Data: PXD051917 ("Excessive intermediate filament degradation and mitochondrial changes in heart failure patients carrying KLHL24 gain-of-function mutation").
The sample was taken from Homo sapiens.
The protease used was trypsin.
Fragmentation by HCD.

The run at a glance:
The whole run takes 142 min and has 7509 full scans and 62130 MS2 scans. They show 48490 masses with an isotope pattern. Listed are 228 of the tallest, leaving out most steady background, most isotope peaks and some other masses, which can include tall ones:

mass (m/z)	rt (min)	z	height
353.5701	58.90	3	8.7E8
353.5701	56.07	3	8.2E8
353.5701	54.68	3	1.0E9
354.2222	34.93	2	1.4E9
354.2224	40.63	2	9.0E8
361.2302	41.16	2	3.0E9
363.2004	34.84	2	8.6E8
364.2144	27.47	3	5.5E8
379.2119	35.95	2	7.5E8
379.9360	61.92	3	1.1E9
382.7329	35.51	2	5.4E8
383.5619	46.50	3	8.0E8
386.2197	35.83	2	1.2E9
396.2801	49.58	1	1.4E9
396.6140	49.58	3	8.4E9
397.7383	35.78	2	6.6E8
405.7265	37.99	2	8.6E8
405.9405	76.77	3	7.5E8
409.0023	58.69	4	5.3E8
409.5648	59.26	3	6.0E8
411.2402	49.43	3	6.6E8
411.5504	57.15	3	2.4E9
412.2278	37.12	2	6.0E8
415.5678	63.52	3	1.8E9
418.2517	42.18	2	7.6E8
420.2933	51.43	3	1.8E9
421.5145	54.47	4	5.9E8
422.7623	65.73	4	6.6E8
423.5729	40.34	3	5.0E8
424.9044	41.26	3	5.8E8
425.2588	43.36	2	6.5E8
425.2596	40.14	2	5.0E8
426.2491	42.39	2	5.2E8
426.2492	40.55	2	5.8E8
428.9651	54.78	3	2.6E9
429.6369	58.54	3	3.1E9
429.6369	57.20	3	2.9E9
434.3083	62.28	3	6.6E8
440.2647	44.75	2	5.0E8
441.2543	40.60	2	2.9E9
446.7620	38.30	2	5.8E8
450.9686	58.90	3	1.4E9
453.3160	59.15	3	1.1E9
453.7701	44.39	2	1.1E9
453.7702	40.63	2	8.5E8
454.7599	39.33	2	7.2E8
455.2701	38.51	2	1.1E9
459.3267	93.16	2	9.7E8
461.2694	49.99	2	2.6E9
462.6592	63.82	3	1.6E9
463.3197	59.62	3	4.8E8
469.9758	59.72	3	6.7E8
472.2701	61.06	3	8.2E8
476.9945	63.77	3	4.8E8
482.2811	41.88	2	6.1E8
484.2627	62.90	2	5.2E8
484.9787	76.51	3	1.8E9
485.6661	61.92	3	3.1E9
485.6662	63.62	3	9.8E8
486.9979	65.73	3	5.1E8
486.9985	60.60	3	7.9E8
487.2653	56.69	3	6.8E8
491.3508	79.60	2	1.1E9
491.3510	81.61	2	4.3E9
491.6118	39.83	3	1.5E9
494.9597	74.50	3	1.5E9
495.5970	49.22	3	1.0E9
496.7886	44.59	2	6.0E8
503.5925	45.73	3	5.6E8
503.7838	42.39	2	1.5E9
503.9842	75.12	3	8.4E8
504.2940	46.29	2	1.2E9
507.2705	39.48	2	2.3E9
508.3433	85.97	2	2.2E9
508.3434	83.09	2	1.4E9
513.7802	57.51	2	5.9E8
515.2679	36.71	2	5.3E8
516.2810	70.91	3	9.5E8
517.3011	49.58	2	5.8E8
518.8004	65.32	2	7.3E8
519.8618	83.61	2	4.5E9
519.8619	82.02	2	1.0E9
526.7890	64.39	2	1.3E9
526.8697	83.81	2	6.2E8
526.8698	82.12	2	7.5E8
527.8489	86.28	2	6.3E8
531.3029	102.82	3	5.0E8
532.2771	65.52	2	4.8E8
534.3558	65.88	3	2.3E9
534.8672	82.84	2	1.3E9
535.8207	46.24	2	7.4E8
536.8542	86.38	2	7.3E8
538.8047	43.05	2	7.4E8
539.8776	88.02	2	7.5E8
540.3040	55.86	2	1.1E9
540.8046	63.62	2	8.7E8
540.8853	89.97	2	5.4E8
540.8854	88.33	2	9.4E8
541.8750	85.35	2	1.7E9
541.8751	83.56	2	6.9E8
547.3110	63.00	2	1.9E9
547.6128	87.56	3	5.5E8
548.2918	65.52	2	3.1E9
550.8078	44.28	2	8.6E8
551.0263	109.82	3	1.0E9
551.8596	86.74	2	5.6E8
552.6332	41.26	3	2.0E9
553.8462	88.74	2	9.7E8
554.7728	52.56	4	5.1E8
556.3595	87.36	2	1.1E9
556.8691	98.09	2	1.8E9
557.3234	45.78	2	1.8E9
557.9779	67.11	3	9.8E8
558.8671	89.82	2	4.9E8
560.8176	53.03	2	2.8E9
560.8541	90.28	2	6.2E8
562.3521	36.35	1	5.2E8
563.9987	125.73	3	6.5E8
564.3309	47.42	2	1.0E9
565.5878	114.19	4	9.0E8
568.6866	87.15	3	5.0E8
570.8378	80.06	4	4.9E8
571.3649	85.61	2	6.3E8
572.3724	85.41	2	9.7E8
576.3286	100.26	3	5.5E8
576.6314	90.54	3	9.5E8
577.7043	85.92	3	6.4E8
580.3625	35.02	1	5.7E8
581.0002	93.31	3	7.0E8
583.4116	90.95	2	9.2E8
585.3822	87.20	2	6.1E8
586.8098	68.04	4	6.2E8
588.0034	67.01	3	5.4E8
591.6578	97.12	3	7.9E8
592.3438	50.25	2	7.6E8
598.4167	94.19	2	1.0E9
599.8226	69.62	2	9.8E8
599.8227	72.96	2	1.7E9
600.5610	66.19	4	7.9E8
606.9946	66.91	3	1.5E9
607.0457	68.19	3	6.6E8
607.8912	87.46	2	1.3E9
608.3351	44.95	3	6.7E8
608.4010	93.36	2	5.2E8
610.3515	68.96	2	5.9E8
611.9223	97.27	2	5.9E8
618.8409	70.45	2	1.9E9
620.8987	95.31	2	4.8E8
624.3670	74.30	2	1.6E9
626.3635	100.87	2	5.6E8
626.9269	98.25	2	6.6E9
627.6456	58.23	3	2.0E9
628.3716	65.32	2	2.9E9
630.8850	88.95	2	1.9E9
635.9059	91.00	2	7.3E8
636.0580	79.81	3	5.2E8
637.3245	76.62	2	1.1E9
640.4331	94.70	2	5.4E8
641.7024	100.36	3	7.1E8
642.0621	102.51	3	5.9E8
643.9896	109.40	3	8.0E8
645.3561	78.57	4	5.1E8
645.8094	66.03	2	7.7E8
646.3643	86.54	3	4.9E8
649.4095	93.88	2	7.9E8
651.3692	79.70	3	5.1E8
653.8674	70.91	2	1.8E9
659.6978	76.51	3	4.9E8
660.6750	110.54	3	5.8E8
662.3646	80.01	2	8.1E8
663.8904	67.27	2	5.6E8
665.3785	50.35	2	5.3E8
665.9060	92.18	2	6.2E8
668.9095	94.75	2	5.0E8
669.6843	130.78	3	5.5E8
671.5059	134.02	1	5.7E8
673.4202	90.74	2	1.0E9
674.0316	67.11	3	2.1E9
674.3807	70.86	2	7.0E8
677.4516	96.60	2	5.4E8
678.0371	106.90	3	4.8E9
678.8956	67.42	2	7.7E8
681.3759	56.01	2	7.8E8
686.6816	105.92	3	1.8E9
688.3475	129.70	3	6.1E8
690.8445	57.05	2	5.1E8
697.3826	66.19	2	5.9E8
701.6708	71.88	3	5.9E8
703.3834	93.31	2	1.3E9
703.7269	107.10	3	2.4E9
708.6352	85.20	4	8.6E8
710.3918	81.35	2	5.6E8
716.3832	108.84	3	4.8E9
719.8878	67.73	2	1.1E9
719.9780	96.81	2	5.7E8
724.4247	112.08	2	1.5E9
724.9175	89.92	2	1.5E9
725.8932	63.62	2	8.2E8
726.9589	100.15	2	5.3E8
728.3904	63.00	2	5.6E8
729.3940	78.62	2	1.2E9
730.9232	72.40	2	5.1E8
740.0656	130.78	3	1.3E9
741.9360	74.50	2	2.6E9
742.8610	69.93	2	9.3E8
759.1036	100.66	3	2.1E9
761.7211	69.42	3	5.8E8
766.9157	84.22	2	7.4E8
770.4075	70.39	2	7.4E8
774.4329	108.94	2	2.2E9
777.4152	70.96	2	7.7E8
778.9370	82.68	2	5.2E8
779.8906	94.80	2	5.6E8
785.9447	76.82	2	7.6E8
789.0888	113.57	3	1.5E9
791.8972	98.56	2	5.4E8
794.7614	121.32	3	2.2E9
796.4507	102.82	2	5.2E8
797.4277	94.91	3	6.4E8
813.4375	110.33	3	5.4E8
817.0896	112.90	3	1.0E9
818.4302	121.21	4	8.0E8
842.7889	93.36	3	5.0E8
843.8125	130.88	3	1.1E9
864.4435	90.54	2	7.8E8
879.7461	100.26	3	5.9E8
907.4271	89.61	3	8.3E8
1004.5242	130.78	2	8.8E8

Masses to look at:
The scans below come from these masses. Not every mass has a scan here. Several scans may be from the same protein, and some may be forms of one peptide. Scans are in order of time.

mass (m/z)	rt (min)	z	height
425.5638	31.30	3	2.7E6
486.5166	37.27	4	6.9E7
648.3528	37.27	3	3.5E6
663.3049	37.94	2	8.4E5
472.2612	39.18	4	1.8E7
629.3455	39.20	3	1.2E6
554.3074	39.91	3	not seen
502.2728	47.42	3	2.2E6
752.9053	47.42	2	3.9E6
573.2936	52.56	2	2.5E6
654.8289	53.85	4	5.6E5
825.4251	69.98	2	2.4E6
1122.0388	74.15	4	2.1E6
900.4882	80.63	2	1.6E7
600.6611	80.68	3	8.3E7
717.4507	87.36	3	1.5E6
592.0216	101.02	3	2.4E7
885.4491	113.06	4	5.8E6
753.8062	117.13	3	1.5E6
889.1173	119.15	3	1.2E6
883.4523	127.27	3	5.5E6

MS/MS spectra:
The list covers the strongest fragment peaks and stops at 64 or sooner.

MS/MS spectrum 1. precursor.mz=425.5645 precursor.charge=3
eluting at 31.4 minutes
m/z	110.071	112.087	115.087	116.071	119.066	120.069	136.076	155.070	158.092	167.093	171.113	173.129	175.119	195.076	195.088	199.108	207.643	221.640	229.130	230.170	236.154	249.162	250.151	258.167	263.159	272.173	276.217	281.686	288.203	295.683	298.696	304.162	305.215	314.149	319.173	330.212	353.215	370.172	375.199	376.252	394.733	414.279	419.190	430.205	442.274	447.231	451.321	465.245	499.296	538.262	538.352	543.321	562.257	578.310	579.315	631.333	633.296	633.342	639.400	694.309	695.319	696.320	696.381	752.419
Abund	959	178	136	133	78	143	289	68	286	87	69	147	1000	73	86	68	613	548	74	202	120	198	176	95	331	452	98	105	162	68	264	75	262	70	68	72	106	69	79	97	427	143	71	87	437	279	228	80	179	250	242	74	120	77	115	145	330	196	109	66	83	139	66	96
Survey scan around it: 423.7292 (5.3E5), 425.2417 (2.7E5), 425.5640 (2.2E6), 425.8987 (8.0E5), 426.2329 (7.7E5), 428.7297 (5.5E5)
Candidate sequences:
#1 (+304.21)-HTVADQSGR	0.99
Interpreted peaks: y1 = 175.119, y3 = 319.173, y4 = 447.231, y5 = 562.257, y6 = 633.296, b1 = 442.274, b1^2+ = 221.640, b2 = 543.321, y1-NH3 = 158.092, y4-NH3 = 430.205, b2-H2O^2+ = 263.159, a1 = 414.279, H immonium = 110.071, R-NH3 immonium = 112.087, intact tag = 305.215

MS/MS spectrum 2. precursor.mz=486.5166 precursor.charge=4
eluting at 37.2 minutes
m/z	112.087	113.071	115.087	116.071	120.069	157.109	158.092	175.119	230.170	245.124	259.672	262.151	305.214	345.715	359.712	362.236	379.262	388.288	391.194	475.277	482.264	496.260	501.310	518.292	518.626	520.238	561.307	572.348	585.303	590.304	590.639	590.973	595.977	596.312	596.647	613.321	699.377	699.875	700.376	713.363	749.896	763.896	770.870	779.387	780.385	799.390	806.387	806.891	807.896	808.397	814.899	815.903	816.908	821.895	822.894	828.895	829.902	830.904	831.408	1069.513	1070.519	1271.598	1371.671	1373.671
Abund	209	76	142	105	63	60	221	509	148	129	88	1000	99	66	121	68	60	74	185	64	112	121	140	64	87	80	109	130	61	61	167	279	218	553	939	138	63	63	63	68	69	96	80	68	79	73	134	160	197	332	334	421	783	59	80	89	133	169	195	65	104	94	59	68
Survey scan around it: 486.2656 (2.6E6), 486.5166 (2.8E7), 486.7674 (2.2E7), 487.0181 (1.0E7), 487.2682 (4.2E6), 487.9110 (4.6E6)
Candidate sequences:
#1 (+304.21)-GRAEGSEK(+304.21)EESR	0.99
Interpreted peaks: y1 = 175.119, y2 = 262.151, y3 = 391.194, y4 = 520.238, y8^2+ = 613.321, y10^2+ = 713.363, b1 = 362.236, b2^2+ = 259.672, b4^2+ = 359.712, b7^2+ = 496.260, b8^3+ = 475.277, b9^3+ = 518.292, b10^3+ = 561.307, y1-H2O = 157.109, y1-NH3 = 158.092, y2-NH3 = 245.124, b2-NH3 = 501.310, b3-NH3 = 572.348, parent-NH3^4+ = 482.264, R-NH3 immonium = 112.087, intact tag = 305.214, b9^3+ 13C = 518.626

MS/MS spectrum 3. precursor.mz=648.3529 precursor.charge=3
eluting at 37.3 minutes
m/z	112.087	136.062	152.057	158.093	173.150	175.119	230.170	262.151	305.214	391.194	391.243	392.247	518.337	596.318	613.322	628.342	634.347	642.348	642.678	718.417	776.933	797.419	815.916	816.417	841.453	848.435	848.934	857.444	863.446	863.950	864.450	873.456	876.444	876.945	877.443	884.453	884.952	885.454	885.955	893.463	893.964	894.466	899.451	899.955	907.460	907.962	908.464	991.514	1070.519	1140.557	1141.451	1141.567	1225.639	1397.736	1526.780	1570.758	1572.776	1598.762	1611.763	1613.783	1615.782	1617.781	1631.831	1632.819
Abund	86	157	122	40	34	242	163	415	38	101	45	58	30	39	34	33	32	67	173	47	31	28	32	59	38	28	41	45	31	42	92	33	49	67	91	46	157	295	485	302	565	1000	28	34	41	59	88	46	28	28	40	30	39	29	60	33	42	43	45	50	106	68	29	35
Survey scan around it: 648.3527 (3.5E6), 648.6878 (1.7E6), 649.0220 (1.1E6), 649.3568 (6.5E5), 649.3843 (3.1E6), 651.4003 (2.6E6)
Same neutral mass as scan 2, in a different charge state and at about the same time. Shared peaks include that scan's y1, y2, y3 and y8^2+.
Candidate sequences:
#1 (+304.21)-GRAEGSEK(+304.21)EESR	0.99
Interpreted peaks: y1 = 175.119, y2 = 262.151, y3 = 391.194, y8 = 1225.639, y8^2+ = 613.322, b2 = 518.337, b4 = 718.417, b7 = 991.514, b9^2+ = 776.933, b10^2+ = 841.453, y1-NH3 = 158.093, parent-H2O^3+ = 642.348, parent-NH3^3+ = 642.678, R-NH3 immonium = 112.087, intact tag = 305.214

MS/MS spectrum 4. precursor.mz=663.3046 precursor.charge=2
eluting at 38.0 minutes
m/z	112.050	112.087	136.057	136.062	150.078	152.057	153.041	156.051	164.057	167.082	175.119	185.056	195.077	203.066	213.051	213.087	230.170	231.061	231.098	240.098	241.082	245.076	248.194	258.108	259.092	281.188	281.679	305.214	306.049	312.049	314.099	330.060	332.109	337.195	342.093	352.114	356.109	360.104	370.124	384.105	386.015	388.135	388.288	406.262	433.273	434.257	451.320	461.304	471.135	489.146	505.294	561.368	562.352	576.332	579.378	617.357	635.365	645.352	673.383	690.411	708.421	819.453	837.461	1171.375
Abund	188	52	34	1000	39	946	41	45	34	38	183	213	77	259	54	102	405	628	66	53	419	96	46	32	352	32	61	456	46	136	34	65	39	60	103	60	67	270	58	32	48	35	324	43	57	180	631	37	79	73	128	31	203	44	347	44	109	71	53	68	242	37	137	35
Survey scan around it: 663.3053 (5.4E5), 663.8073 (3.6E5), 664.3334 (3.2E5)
Candidate sequences:
#1 DDEEEEQK(+304.21)	0.99
Interpreted peaks: y1 = 451.320, y2 = 579.378, y3 = 708.421, y4 = 837.461, b2 = 231.061, b3 = 360.104, b4 = 489.146, y2-H2O = 561.368, y2-NH3 = 562.352, y3-H2O = 690.411, y4-H2O = 819.453, b2-H2O = 213.051, b3-H2O = 342.093, b4-H2O = 471.135, a2 = 203.066, a3 = 332.109, EEE-H2O internal = 370.124, EEE internal = 388.135, intact tag = 305.214

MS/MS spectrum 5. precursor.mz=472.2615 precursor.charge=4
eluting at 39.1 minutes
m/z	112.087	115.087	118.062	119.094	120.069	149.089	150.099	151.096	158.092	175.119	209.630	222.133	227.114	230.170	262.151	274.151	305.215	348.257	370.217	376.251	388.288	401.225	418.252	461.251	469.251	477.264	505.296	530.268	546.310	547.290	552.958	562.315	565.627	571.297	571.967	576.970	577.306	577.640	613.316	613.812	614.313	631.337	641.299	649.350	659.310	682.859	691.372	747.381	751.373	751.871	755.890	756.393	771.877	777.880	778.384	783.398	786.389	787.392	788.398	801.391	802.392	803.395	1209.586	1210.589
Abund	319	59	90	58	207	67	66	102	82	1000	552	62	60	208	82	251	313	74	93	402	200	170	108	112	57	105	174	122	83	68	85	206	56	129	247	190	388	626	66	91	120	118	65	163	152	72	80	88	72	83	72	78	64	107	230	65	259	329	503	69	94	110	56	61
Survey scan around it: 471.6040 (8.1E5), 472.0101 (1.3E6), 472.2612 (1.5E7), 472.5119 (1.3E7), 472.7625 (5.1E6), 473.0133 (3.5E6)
Candidate sequences:
#1 (+304.21)-AEGSEK(+304.21)EESRR	0.99
Interpreted peaks: y1 = 175.119, y3 = 418.252, y3^2+ = 209.630, y4 = 547.290, y4^2+ = 274.151, y6^3+ = 370.217, y9^2+ = 691.372, y9^3+ = 461.251, y10^2+ = 755.890, b1 = 376.251, b2 = 505.296, b3 = 562.315, b4 = 649.350, b5 = 778.384, y1-NH3 = 158.092, y3-NH3 = 401.225, y4-NH3 = 530.268, y5-NH3 = 659.310, y6-NH3^2+ = 546.310, y9-NH3^2+ = 682.859, y10-NH3^2+ = 747.381, b4-H2O = 631.337, a1 = 348.257, R-NH3 immonium = 112.087, intact tag = 305.215, y10^2+ 13C = 756.393

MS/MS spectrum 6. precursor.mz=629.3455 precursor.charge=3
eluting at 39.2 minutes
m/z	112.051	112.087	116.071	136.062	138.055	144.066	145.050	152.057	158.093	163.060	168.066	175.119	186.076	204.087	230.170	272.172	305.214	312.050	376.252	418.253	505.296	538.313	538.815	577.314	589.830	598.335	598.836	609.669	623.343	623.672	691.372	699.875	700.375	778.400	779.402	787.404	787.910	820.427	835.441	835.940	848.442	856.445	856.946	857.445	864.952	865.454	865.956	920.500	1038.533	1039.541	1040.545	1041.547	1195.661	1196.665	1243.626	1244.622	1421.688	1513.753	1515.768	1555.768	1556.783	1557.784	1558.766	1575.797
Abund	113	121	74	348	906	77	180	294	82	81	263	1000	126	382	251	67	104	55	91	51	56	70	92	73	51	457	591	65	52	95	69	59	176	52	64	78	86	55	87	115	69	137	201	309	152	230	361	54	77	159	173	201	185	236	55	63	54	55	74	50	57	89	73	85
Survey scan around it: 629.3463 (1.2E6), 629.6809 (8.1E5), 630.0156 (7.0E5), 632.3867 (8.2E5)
Same neutral mass as scan 5, at another charge and at about the same time. Recurring here: scan 5's b1, b2, b5, y1, y3 and y9^2+.
Candidate sequences:
#1 (+304.21)-AEGSEK(+304.21)EESRR	0.99
Interpreted peaks: y1 = 175.119, y3 = 418.253, y9^2+ = 691.372, b1 = 376.252, b2 = 505.296, b5 = 778.400, y1-NH3 = 158.093, parent-H2O^3+ = 623.343, parent-NH3^3+ = 623.672, R-NH3 immonium = 112.087, intact tag = 305.214

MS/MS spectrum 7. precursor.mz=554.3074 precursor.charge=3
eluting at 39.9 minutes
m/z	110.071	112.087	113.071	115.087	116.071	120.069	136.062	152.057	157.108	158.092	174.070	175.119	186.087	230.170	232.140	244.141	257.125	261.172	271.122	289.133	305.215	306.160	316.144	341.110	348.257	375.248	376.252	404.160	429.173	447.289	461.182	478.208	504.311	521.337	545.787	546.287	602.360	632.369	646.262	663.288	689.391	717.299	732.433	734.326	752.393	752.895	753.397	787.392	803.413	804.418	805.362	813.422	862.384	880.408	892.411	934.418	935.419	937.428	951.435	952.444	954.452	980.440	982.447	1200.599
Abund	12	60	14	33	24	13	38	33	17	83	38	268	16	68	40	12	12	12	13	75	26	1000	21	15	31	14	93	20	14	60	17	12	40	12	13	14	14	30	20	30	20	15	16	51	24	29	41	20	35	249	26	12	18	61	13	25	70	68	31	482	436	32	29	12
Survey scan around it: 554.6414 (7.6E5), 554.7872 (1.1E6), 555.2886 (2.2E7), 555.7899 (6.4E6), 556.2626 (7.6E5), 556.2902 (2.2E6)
Candidate sequences:
#1 (+304.21)-RTGPTQQQVEGR	0.90
Interpreted peaks: y1 = 175.119, y2 = 232.140, y11 = 1200.599, y1-H2O = 157.108, y1-NH3 = 158.092, b3-NH3 = 602.360, R-NH3 immonium = 112.087, intact tag = 305.215
Another precursor seems to contribute: (+304.21)-AAGQGDMR (2+, m/z 555.29): y2 = 306.160, b2 = 447.289, y4 = 478.208, b3 = 504.311, b4 = 632.369, y6 = 663.288, b5 = 689.391, y7 = 734.326, b6 = 804.418

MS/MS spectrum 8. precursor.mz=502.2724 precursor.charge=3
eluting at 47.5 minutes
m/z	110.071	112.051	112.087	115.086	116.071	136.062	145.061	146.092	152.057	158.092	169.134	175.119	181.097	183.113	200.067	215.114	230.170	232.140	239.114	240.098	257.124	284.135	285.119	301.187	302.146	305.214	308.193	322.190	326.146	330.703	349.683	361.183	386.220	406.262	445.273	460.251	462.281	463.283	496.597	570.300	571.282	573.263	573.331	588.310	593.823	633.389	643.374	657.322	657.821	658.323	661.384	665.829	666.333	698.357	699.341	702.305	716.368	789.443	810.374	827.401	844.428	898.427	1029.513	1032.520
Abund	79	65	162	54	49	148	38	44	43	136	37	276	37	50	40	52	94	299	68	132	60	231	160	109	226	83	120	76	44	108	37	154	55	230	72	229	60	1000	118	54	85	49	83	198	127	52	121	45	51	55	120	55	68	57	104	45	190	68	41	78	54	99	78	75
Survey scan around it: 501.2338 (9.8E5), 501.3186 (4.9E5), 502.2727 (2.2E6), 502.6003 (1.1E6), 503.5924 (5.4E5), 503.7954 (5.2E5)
Candidate sequences:
#1 (+304.21)-TGPTQQQVEGR	0.99
Interpreted peaks: y1 = 175.119, y2 = 232.140, y3 = 361.183, y3^2+ = 181.097, y4 = 460.251, y5 = 588.310, y6 = 716.368, y7 = 844.428, b1 = 406.262, b2 = 463.283, b4 = 661.384, b5 = 789.443, y1-NH3 = 158.092, y2-NH3 = 215.114, y5-H2O = 570.300, y5-NH3 = 571.282, y6-H2O = 698.357, y6-NH3 = 699.341, y6-H2O^2+ = 349.683, y7-NH3 = 827.401, b2-H2O = 445.273, b4-H2O = 643.374, a4 = 633.389, parent-NH3^3+ = 496.597, QQ internal = 257.124, R-NH3 immonium = 112.087, intact tag = 305.214

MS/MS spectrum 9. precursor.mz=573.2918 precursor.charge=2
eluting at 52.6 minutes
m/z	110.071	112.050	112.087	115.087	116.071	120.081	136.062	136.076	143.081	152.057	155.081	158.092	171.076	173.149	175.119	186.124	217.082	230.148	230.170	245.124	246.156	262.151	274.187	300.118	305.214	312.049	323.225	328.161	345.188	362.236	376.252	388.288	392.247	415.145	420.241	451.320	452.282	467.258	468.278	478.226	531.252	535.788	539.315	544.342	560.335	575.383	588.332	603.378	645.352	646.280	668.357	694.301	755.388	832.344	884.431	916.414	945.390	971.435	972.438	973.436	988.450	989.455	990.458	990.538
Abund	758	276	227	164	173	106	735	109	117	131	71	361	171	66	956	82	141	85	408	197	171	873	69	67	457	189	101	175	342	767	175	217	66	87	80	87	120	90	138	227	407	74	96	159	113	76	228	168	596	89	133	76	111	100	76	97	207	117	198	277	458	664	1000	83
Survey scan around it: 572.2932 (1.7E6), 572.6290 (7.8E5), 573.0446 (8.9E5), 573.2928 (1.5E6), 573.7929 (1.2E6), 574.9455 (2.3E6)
Candidate sequences:
#1 (+304.21)-FSESESR	0.99
Interpreted peaks: y1 = 175.119, y2 = 262.151, y4 = 478.226, y6 = 694.301, b1 = 452.282, b2 = 539.315, b3 = 668.357, b4 = 755.388, b5 = 884.431, y1-NH3 = 158.092, y2-NH3 = 245.124, R-NH3 immonium = 112.087, F immonium = 120.081, intact tag = 305.214

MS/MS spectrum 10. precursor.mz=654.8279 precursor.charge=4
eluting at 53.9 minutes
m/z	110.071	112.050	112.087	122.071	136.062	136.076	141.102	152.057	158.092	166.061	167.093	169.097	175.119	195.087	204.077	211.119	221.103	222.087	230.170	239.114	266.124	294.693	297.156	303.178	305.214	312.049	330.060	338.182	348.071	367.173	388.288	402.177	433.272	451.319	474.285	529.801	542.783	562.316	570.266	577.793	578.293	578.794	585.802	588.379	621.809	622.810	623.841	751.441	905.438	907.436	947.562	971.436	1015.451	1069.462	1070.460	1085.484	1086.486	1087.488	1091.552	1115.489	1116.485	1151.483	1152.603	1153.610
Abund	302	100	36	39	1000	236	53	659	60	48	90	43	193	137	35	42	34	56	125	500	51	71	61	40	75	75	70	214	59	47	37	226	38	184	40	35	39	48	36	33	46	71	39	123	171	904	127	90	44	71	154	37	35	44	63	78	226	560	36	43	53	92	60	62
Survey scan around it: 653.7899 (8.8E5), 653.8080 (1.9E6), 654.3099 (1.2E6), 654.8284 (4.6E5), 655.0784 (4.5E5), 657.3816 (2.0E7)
Candidate sequences:
#1 THYPAQQGEYQTHQPVYHK(+304.21)	0.90
Interpreted peaks: y1 = 451.319, y2 = 588.379, y2^2+ = 294.693, y3 = 751.441, y5 = 947.562, y5^2+ = 474.285, b2 = 239.114, b3 = 402.177, b5 = 570.266, y6-NH3^2+ = 529.801, b2-H2O = 221.103, a2 = 211.119, PAQ internal = 297.156, QTH internal = 367.173, H immonium = 110.071, Y immonium = 136.076, intact tag = 305.214

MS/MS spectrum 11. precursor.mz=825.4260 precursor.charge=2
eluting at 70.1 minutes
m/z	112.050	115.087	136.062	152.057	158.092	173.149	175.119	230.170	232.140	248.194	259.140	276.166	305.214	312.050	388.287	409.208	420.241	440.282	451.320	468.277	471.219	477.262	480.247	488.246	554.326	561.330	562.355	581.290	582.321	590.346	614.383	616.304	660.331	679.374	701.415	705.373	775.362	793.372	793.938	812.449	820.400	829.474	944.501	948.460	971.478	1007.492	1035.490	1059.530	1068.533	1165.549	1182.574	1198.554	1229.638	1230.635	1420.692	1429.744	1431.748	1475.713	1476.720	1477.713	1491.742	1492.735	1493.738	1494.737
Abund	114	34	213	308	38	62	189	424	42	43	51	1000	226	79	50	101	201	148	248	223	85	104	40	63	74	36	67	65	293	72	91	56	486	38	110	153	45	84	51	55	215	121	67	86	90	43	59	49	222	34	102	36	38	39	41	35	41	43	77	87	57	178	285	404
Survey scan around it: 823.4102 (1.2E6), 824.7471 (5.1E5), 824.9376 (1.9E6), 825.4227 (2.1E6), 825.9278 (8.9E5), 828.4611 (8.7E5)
Candidate sequences:
#1 (+304.21)-YNPPVDATPDTR	0.99
Interpreted peaks: y1 = 175.119, y2 = 276.166, y4 = 488.246, y6 = 660.331, y7 = 775.362, y9 = 971.478, y10 = 1068.533, y11 = 1182.574, b1 = 468.277, b2 = 582.321, b3 = 679.374, y1-NH3 = 158.092, y2-NH3 = 259.140, y4-NH3 = 471.219, y11-NH3 = 1165.549, a1 = 440.282, a2 = 554.326, PPVD internal = 409.208, PPVDA internal = 480.247, PPVDAT internal = 581.290, intact tag = 305.214

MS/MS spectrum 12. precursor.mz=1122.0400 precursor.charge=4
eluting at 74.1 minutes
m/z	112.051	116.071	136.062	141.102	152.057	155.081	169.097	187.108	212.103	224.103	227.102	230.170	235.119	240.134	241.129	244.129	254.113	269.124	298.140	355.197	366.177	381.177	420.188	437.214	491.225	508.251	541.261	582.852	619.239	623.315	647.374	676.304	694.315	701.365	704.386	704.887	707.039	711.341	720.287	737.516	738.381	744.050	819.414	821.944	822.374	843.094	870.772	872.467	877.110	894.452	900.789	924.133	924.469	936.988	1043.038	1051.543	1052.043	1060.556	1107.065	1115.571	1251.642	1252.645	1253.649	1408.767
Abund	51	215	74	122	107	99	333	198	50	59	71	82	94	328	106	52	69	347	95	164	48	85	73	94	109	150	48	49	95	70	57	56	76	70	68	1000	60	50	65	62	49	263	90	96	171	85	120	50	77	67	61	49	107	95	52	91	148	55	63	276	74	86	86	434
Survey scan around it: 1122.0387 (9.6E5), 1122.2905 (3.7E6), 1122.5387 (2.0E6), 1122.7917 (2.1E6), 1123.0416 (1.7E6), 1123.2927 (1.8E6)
Candidate sequences:
#1 (+304.21)-K(+304.21)NAGNAEDPHTETQQPEATAAATSNPSSMTDTPGNPAAP	0.90
Interpreted peaks: y1 = 116.071, y2 = 187.108, y4 = 355.197, y7 = 623.315, b1 = 737.516, b6^2+ = 582.852, b7^2+ = 647.374, b8 = 1408.767, b8^2+ = 704.887, b10^2+ = 821.944, b11^2+ = 872.467, b12^2+ = 936.988, b14^2+ = 1051.543, b14^3+ = 701.365, b15^2+ = 1115.571, b15^3+ = 744.050, b17^3+ = 819.414, b18^3+ = 843.094, b21^3+ = 924.133, y2-H2O = 169.097, y3-H2O = 240.134, b15-NH3^2+ = 1107.065, PG internal = 155.081, NP internal = 212.103, PE internal = 227.102, PH internal = 235.119, ATA internal = 244.129, PGN internal = 269.124, PEA internal = 298.140, PGNP internal = 366.177, PGNPA internal = 437.214, PGNPAA internal = 508.251, PEATAA internal = 541.261, PSSMTD internal = 619.239, PHTETQ internal = 694.315, b21^3+ 13C = 924.469, b14^2+ 13C = 1052.043

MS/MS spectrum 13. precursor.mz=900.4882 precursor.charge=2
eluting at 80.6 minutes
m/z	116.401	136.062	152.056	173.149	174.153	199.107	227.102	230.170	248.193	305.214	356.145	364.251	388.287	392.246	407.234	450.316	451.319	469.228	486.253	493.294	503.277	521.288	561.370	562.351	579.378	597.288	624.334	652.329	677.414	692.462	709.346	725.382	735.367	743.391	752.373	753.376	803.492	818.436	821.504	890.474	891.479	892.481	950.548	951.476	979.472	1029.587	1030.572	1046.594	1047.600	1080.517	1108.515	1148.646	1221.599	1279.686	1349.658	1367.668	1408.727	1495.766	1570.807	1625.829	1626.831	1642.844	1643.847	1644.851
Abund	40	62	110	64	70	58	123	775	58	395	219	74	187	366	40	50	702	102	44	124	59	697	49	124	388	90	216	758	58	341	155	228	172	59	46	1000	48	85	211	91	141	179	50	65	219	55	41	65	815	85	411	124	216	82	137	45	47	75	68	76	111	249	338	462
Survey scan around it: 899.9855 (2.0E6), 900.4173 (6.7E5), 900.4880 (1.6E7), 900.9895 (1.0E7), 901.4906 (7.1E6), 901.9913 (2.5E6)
Candidate sequences:
#1 (+304.21)-SEMTPEELQK(+304.21)	0.99
Interpreted peaks: y1 = 451.319, y2 = 579.378, y3 = 692.462, y4 = 821.504, y5 = 950.548, y6 = 1047.600, y7 = 1148.646, y8 = 1279.686, y9 = 1408.727, b1 = 392.246, b2 = 521.288, b3 = 652.329, b4 = 753.376, b6 = 979.472, b7 = 1108.515, b8 = 1221.599, b9 = 1349.658, y2-H2O = 561.370, y2-NH3 = 562.351, y4-H2O = 803.492, y6-H2O = 1029.587, y6-NH3 = 1030.572, b2-H2O = 503.277, b4-H2O = 735.367, a1 = 364.251, a2 = 493.294, a3 = 624.334, a4 = 725.382, a6 = 951.476, a7 = 1080.517, parent-H2O^2+ = 891.479, TP internal = 199.107, PE internal = 227.102, PEE internal = 356.145, PEEL internal = 469.228, PEELQ internal = 597.288, intact tag = 305.214

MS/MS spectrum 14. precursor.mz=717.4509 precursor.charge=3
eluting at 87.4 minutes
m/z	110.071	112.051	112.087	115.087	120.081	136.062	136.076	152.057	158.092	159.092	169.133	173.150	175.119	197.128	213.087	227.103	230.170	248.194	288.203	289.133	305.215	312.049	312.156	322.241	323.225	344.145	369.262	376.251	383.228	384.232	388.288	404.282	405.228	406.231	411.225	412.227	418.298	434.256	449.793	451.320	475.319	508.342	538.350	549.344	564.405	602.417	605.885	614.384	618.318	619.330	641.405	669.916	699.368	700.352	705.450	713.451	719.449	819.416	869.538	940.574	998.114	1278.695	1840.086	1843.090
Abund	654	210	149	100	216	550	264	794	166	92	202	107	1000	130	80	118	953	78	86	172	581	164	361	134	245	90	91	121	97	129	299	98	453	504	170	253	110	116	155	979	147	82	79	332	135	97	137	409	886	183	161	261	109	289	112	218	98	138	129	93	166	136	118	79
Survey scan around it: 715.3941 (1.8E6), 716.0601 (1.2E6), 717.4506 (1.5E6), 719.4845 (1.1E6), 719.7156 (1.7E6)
Candidate sequences:
#1 (+304.21)-K(+304.21)TGTTIAGVVYK(+304.21)	0.99
Interpreted peaks: y1 = 451.320, y2 = 614.384, y3 = 713.451, y5 = 869.538, y6 = 940.574, b1^2+ = 369.262, b5^2+ = 549.344, b6^2+ = 605.885, b7^2+ = 641.405, b8^2+ = 669.916, b9^2+ = 719.449, Y immonium = 136.076, intact tag = 305.215

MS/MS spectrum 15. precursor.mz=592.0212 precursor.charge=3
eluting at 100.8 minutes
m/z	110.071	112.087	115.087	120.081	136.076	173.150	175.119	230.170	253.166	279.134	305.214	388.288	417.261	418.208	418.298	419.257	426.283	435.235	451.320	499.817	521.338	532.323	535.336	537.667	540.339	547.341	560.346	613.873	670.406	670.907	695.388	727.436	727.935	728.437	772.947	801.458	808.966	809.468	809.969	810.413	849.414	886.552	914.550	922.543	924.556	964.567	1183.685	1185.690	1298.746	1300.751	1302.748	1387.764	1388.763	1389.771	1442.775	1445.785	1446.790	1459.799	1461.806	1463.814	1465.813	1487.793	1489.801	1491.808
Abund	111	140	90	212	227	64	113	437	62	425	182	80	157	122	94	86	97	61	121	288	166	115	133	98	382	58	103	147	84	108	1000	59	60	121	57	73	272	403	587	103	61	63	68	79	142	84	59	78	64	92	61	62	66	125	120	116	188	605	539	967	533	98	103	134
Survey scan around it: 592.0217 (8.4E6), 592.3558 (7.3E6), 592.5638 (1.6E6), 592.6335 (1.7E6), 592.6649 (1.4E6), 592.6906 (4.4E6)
Candidate sequences:
#1 (+304.21)-NK(+304.21)LDFLRPY	0.99
Interpreted peaks: y2 = 279.134, y3 = 435.235, y5 = 695.388, y6 = 810.413, b1 = 419.257, b2^2+ = 426.283, b4^2+ = 540.339, b5^2+ = 613.873, y3-NH3 = 418.208, FLR internal = 417.261, R-NH3 immonium = 112.087, F immonium = 120.081, Y immonium = 136.076, intact tag = 305.214

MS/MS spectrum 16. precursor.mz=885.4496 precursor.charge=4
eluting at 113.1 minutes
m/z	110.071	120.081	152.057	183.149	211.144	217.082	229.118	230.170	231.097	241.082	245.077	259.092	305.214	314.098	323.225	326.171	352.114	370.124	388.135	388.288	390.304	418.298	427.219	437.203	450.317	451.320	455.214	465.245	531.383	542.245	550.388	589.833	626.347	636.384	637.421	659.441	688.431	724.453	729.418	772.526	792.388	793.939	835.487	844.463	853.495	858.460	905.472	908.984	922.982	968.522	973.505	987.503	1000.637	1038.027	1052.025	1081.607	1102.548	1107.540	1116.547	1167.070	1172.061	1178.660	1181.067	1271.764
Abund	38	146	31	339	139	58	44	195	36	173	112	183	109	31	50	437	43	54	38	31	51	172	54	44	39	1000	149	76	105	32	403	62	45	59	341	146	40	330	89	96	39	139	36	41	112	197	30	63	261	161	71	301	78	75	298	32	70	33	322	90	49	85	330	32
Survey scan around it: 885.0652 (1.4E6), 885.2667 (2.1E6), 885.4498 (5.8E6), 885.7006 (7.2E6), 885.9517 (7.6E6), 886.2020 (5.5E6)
Candidate sequences:
#1 (+304.21)-LLQIIDRDGEEEEEEEEPLDESSVK(+304.21)	0.99
Interpreted peaks: y1 = 451.320, y2 = 550.388, y3 = 637.421, y4 = 724.453, y5 = 853.495, y6 = 968.522, y7 = 1081.607, y8 = 1178.660, y8^2+ = 589.833, b1 = 418.298, b2 = 531.383, b3 = 659.441, b4 = 772.526, b6 = 1000.637, b8 = 1271.764, b8^2+ = 636.384, b10^2+ = 729.418, b11^2+ = 793.939, b12^2+ = 858.460, b13^2+ = 922.982, b14^2+ = 987.503, b15^2+ = 1052.025, b16^2+ = 1116.547, b17^2+ = 1181.067, y5-H2O = 835.487, b16-H2O^2+ = 1107.540, b17-H2O^2+ = 1172.061, a1 = 390.304, PL-CO internal = 183.149, PL internal = 211.144, ES internal = 217.082, ID internal = 229.118, EE-CO internal = 231.097, EE-H2O internal = 241.082, DE internal = 245.077, EE internal = 259.092, PLD internal = 326.171, EEE-H2O internal = 370.124, EEE internal = 388.135, EPLD internal = 455.214, PLDES internal = 542.245, intact tag = 305.214

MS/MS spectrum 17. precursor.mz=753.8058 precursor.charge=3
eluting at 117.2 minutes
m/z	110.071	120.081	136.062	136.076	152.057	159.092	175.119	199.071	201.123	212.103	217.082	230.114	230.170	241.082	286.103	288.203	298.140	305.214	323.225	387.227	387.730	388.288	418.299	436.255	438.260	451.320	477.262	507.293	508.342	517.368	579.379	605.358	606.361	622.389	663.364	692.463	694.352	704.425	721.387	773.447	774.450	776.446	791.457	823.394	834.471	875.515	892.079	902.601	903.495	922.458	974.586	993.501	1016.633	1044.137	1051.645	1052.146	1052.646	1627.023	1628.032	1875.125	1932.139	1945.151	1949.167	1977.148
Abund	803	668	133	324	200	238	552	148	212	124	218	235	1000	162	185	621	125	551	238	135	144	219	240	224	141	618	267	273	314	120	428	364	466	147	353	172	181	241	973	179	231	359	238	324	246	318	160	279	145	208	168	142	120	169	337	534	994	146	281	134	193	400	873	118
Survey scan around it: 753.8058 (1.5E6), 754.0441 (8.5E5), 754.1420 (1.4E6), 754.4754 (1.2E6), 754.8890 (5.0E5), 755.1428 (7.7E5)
Candidate sequences:
#1 (+304.21)-GDSVIVVLRNPLIAGK(+304.21)	0.99
Interpreted peaks: y1 = 451.320, y2 = 508.342, y3 = 579.379, y4 = 692.463, y6 = 902.601, y7 = 1016.633, y14^2+ = 892.079, b2 = 477.262, b4 = 663.364, b5 = 776.446, b6 = 875.515, b7 = 974.586, b9^2+ = 622.389, intact tag = 305.214

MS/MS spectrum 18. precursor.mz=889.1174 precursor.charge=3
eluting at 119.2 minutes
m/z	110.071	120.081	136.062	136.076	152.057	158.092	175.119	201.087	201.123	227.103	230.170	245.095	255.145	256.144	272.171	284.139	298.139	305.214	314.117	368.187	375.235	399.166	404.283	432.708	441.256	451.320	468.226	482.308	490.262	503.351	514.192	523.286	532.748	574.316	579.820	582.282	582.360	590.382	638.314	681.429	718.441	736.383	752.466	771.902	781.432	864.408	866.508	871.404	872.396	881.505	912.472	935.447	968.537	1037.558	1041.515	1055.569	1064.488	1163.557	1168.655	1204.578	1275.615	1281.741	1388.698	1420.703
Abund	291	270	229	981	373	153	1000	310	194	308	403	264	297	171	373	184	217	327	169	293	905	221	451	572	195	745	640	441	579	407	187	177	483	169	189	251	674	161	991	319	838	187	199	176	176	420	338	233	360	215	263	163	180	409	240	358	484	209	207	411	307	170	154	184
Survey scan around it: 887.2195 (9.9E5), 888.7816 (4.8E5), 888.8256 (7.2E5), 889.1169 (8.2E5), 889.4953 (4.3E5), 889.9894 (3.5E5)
Candidate sequences:
#1 (+304.21)-AM(+15.99)DPEAEVLLAYEMNGQPLPR selected as M+1	0.99
Interpreted peaks: y1 = 175.119, y2 = 272.171, y4 = 482.308, y7 = 781.432, y8 = 912.472, y9 = 1041.515, y10 = 1204.578, y11 = 1275.615, y12 = 1388.698, b2 = 523.286, b3 = 638.314, b5 = 864.408, b6 = 935.447, b7 = 1064.488, b8 = 1163.557, y1-NH3 = 158.092, y2-NH3 = 255.145, b3-CH4SO = 574.316, PEA internal = 298.139, Y immonium = 136.076, intact tag = 305.214

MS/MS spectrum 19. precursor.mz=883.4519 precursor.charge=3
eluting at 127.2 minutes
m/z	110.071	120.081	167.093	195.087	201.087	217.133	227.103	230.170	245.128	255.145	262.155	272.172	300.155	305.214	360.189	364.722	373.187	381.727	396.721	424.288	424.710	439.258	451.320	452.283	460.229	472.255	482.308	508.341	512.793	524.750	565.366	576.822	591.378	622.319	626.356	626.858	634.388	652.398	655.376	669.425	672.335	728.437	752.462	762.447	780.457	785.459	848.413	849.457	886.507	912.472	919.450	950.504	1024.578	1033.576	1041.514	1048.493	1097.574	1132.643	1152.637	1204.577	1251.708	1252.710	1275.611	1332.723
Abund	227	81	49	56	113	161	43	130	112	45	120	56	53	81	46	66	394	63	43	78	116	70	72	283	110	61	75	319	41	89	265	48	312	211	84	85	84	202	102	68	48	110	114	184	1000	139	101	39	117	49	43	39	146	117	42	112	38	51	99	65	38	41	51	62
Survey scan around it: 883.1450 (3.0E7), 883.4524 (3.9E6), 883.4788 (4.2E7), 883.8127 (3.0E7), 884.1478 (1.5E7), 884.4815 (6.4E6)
Candidate sequences:
#1 (+304.21)-AMDPEAEVLLAYEMNGQPLPR	0.90
Interpreted peaks: y2 = 272.172, y4 = 482.308, y8 = 912.472, y9 = 1041.514, y10 = 1204.577, y11 = 1275.611, b3 = 622.319, b5 = 848.413, b6 = 919.450, b7 = 1048.493, y2-NH3 = 255.145, intact tag = 305.214
Another precursor seems to contribute: (+304.21)-FLSQPFQVAEVFTGHM(+15.99)GK(+304.21) (3+, m/z 883.14): y1 = 451.320, y2 = 508.341, b2 = 565.366, b3 = 652.398, y3 = 655.376, b4 = 780.457, y5 = 849.457, y6 = 950.504, b6 = 1024.578, y7 = 1097.574, b7 = 1152.637, b8 = 1251.708

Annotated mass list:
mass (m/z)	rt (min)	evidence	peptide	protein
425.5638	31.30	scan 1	(+304.21)-HTVADQSGR	KIAA1671
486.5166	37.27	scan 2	(+304.21)-GRAEGSEK(+304.21)EESR	LRRC47
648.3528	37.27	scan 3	(+304.21)-GRAEGSEK(+304.21)EESR	LRRC47
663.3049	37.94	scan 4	DDEEEEQK(+304.21)	CTNNBL1
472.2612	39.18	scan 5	(+304.21)-AEGSEK(+304.21)EESRR	LRRC47
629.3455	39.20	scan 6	(+304.21)-AEGSEK(+304.21)EESRR	LRRC47
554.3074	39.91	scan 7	(+304.21)-RTGPTQQQVEGR	MCRIP2
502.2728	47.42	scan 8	(+304.21)-TGPTQQQVEGR	MCRIP2
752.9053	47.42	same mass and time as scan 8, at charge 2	(+304.21)-TGPTQQQVEGR	MCRIP2
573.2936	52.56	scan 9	(+304.21)-FSESESR	KIAA1671
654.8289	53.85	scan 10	THYPAQQGEYQTHQPVYHK(+304.21)	BAG3
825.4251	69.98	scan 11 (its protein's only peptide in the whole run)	(+304.21)-YNPPVDATPDTR	DCAF11 (rests on one peptide)
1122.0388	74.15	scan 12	(+304.21)-K(+304.21)NAGNAEDPHTETQQPEATAAATSNPSSMTDTPGNPAAP	BAG3
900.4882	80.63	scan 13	(+304.21)-SEMTPEELQK(+304.21)	SNRPD2
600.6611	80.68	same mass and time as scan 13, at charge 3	(+304.21)-SEMTPEELQK(+304.21)	SNRPD2
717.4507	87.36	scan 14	(+304.21)-K(+304.21)TGTTIAGVVYK(+304.21)	PSMB7
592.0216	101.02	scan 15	(+304.21)-NK(+304.21)LDFLRPY	PSMB7
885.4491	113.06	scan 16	(+304.21)-LLQIIDRDGEEEEEEEEPLDESSVK(+304.21)	CTNNBL1
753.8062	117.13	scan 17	(+304.21)-GDSVIVVLRNPLIAGK(+304.21)	SNRPD2
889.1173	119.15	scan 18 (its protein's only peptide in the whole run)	(+304.21)-AM(+15.99)DPEAEVLLAYEMNGQPLPR selected as M+1	SUOX (rests on one peptide)
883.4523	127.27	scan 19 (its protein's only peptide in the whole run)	(+304.21)-AMDPEAEVLLAYEMNGQPLPR	SUOX (rests on one peptide)

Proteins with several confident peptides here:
- Scans 1 and 9: 2 peptides of Uncharacterized protein KIAA1671 (KIAA1671, Q9BY89). These scans cover residues 622-630 and 1668-1674 of its 1806 residues.
- Scans 2, 3, 5 and 6: 2 peptides of Leucine-rich repeat-containing protein 47 (LRRC47, Q8N1G4). These scans cover residues 270-282 of its 583 residues.
- Scans 4 and 16: 2 peptides of Beta-catenin-like protein 1 (CTNNBL1, Q8WYA6). These scans cover residues 20-27 and 59-83 of its 563 residues.
- Scans 7 and 8: 2 peptides of MAPK regulated corepressor interacting protein 2 (MCRIP2, Q9BUT9). These scans cover residues 16-27 of its 160 residues.
- Scans 10 and 12: 2 peptides of BAG family molecular chaperone regulator 3 (BAG3, O95817). These scans cover residues 231-249 and 537-575 of its 575 residues.
- Scans 13 and 17: 2 peptides of Small nuclear ribonucleoprotein Sm D2 (SNRPD2, P62316). These scans cover residues 9-18 and 103-118 of its 118 residues.
- Scans 14 and 15: 2 peptides of Proteasome subunit beta type-7 (PSMB7, Q99436). These scans cover residues 41-52 and 224-232 of its 277 residues.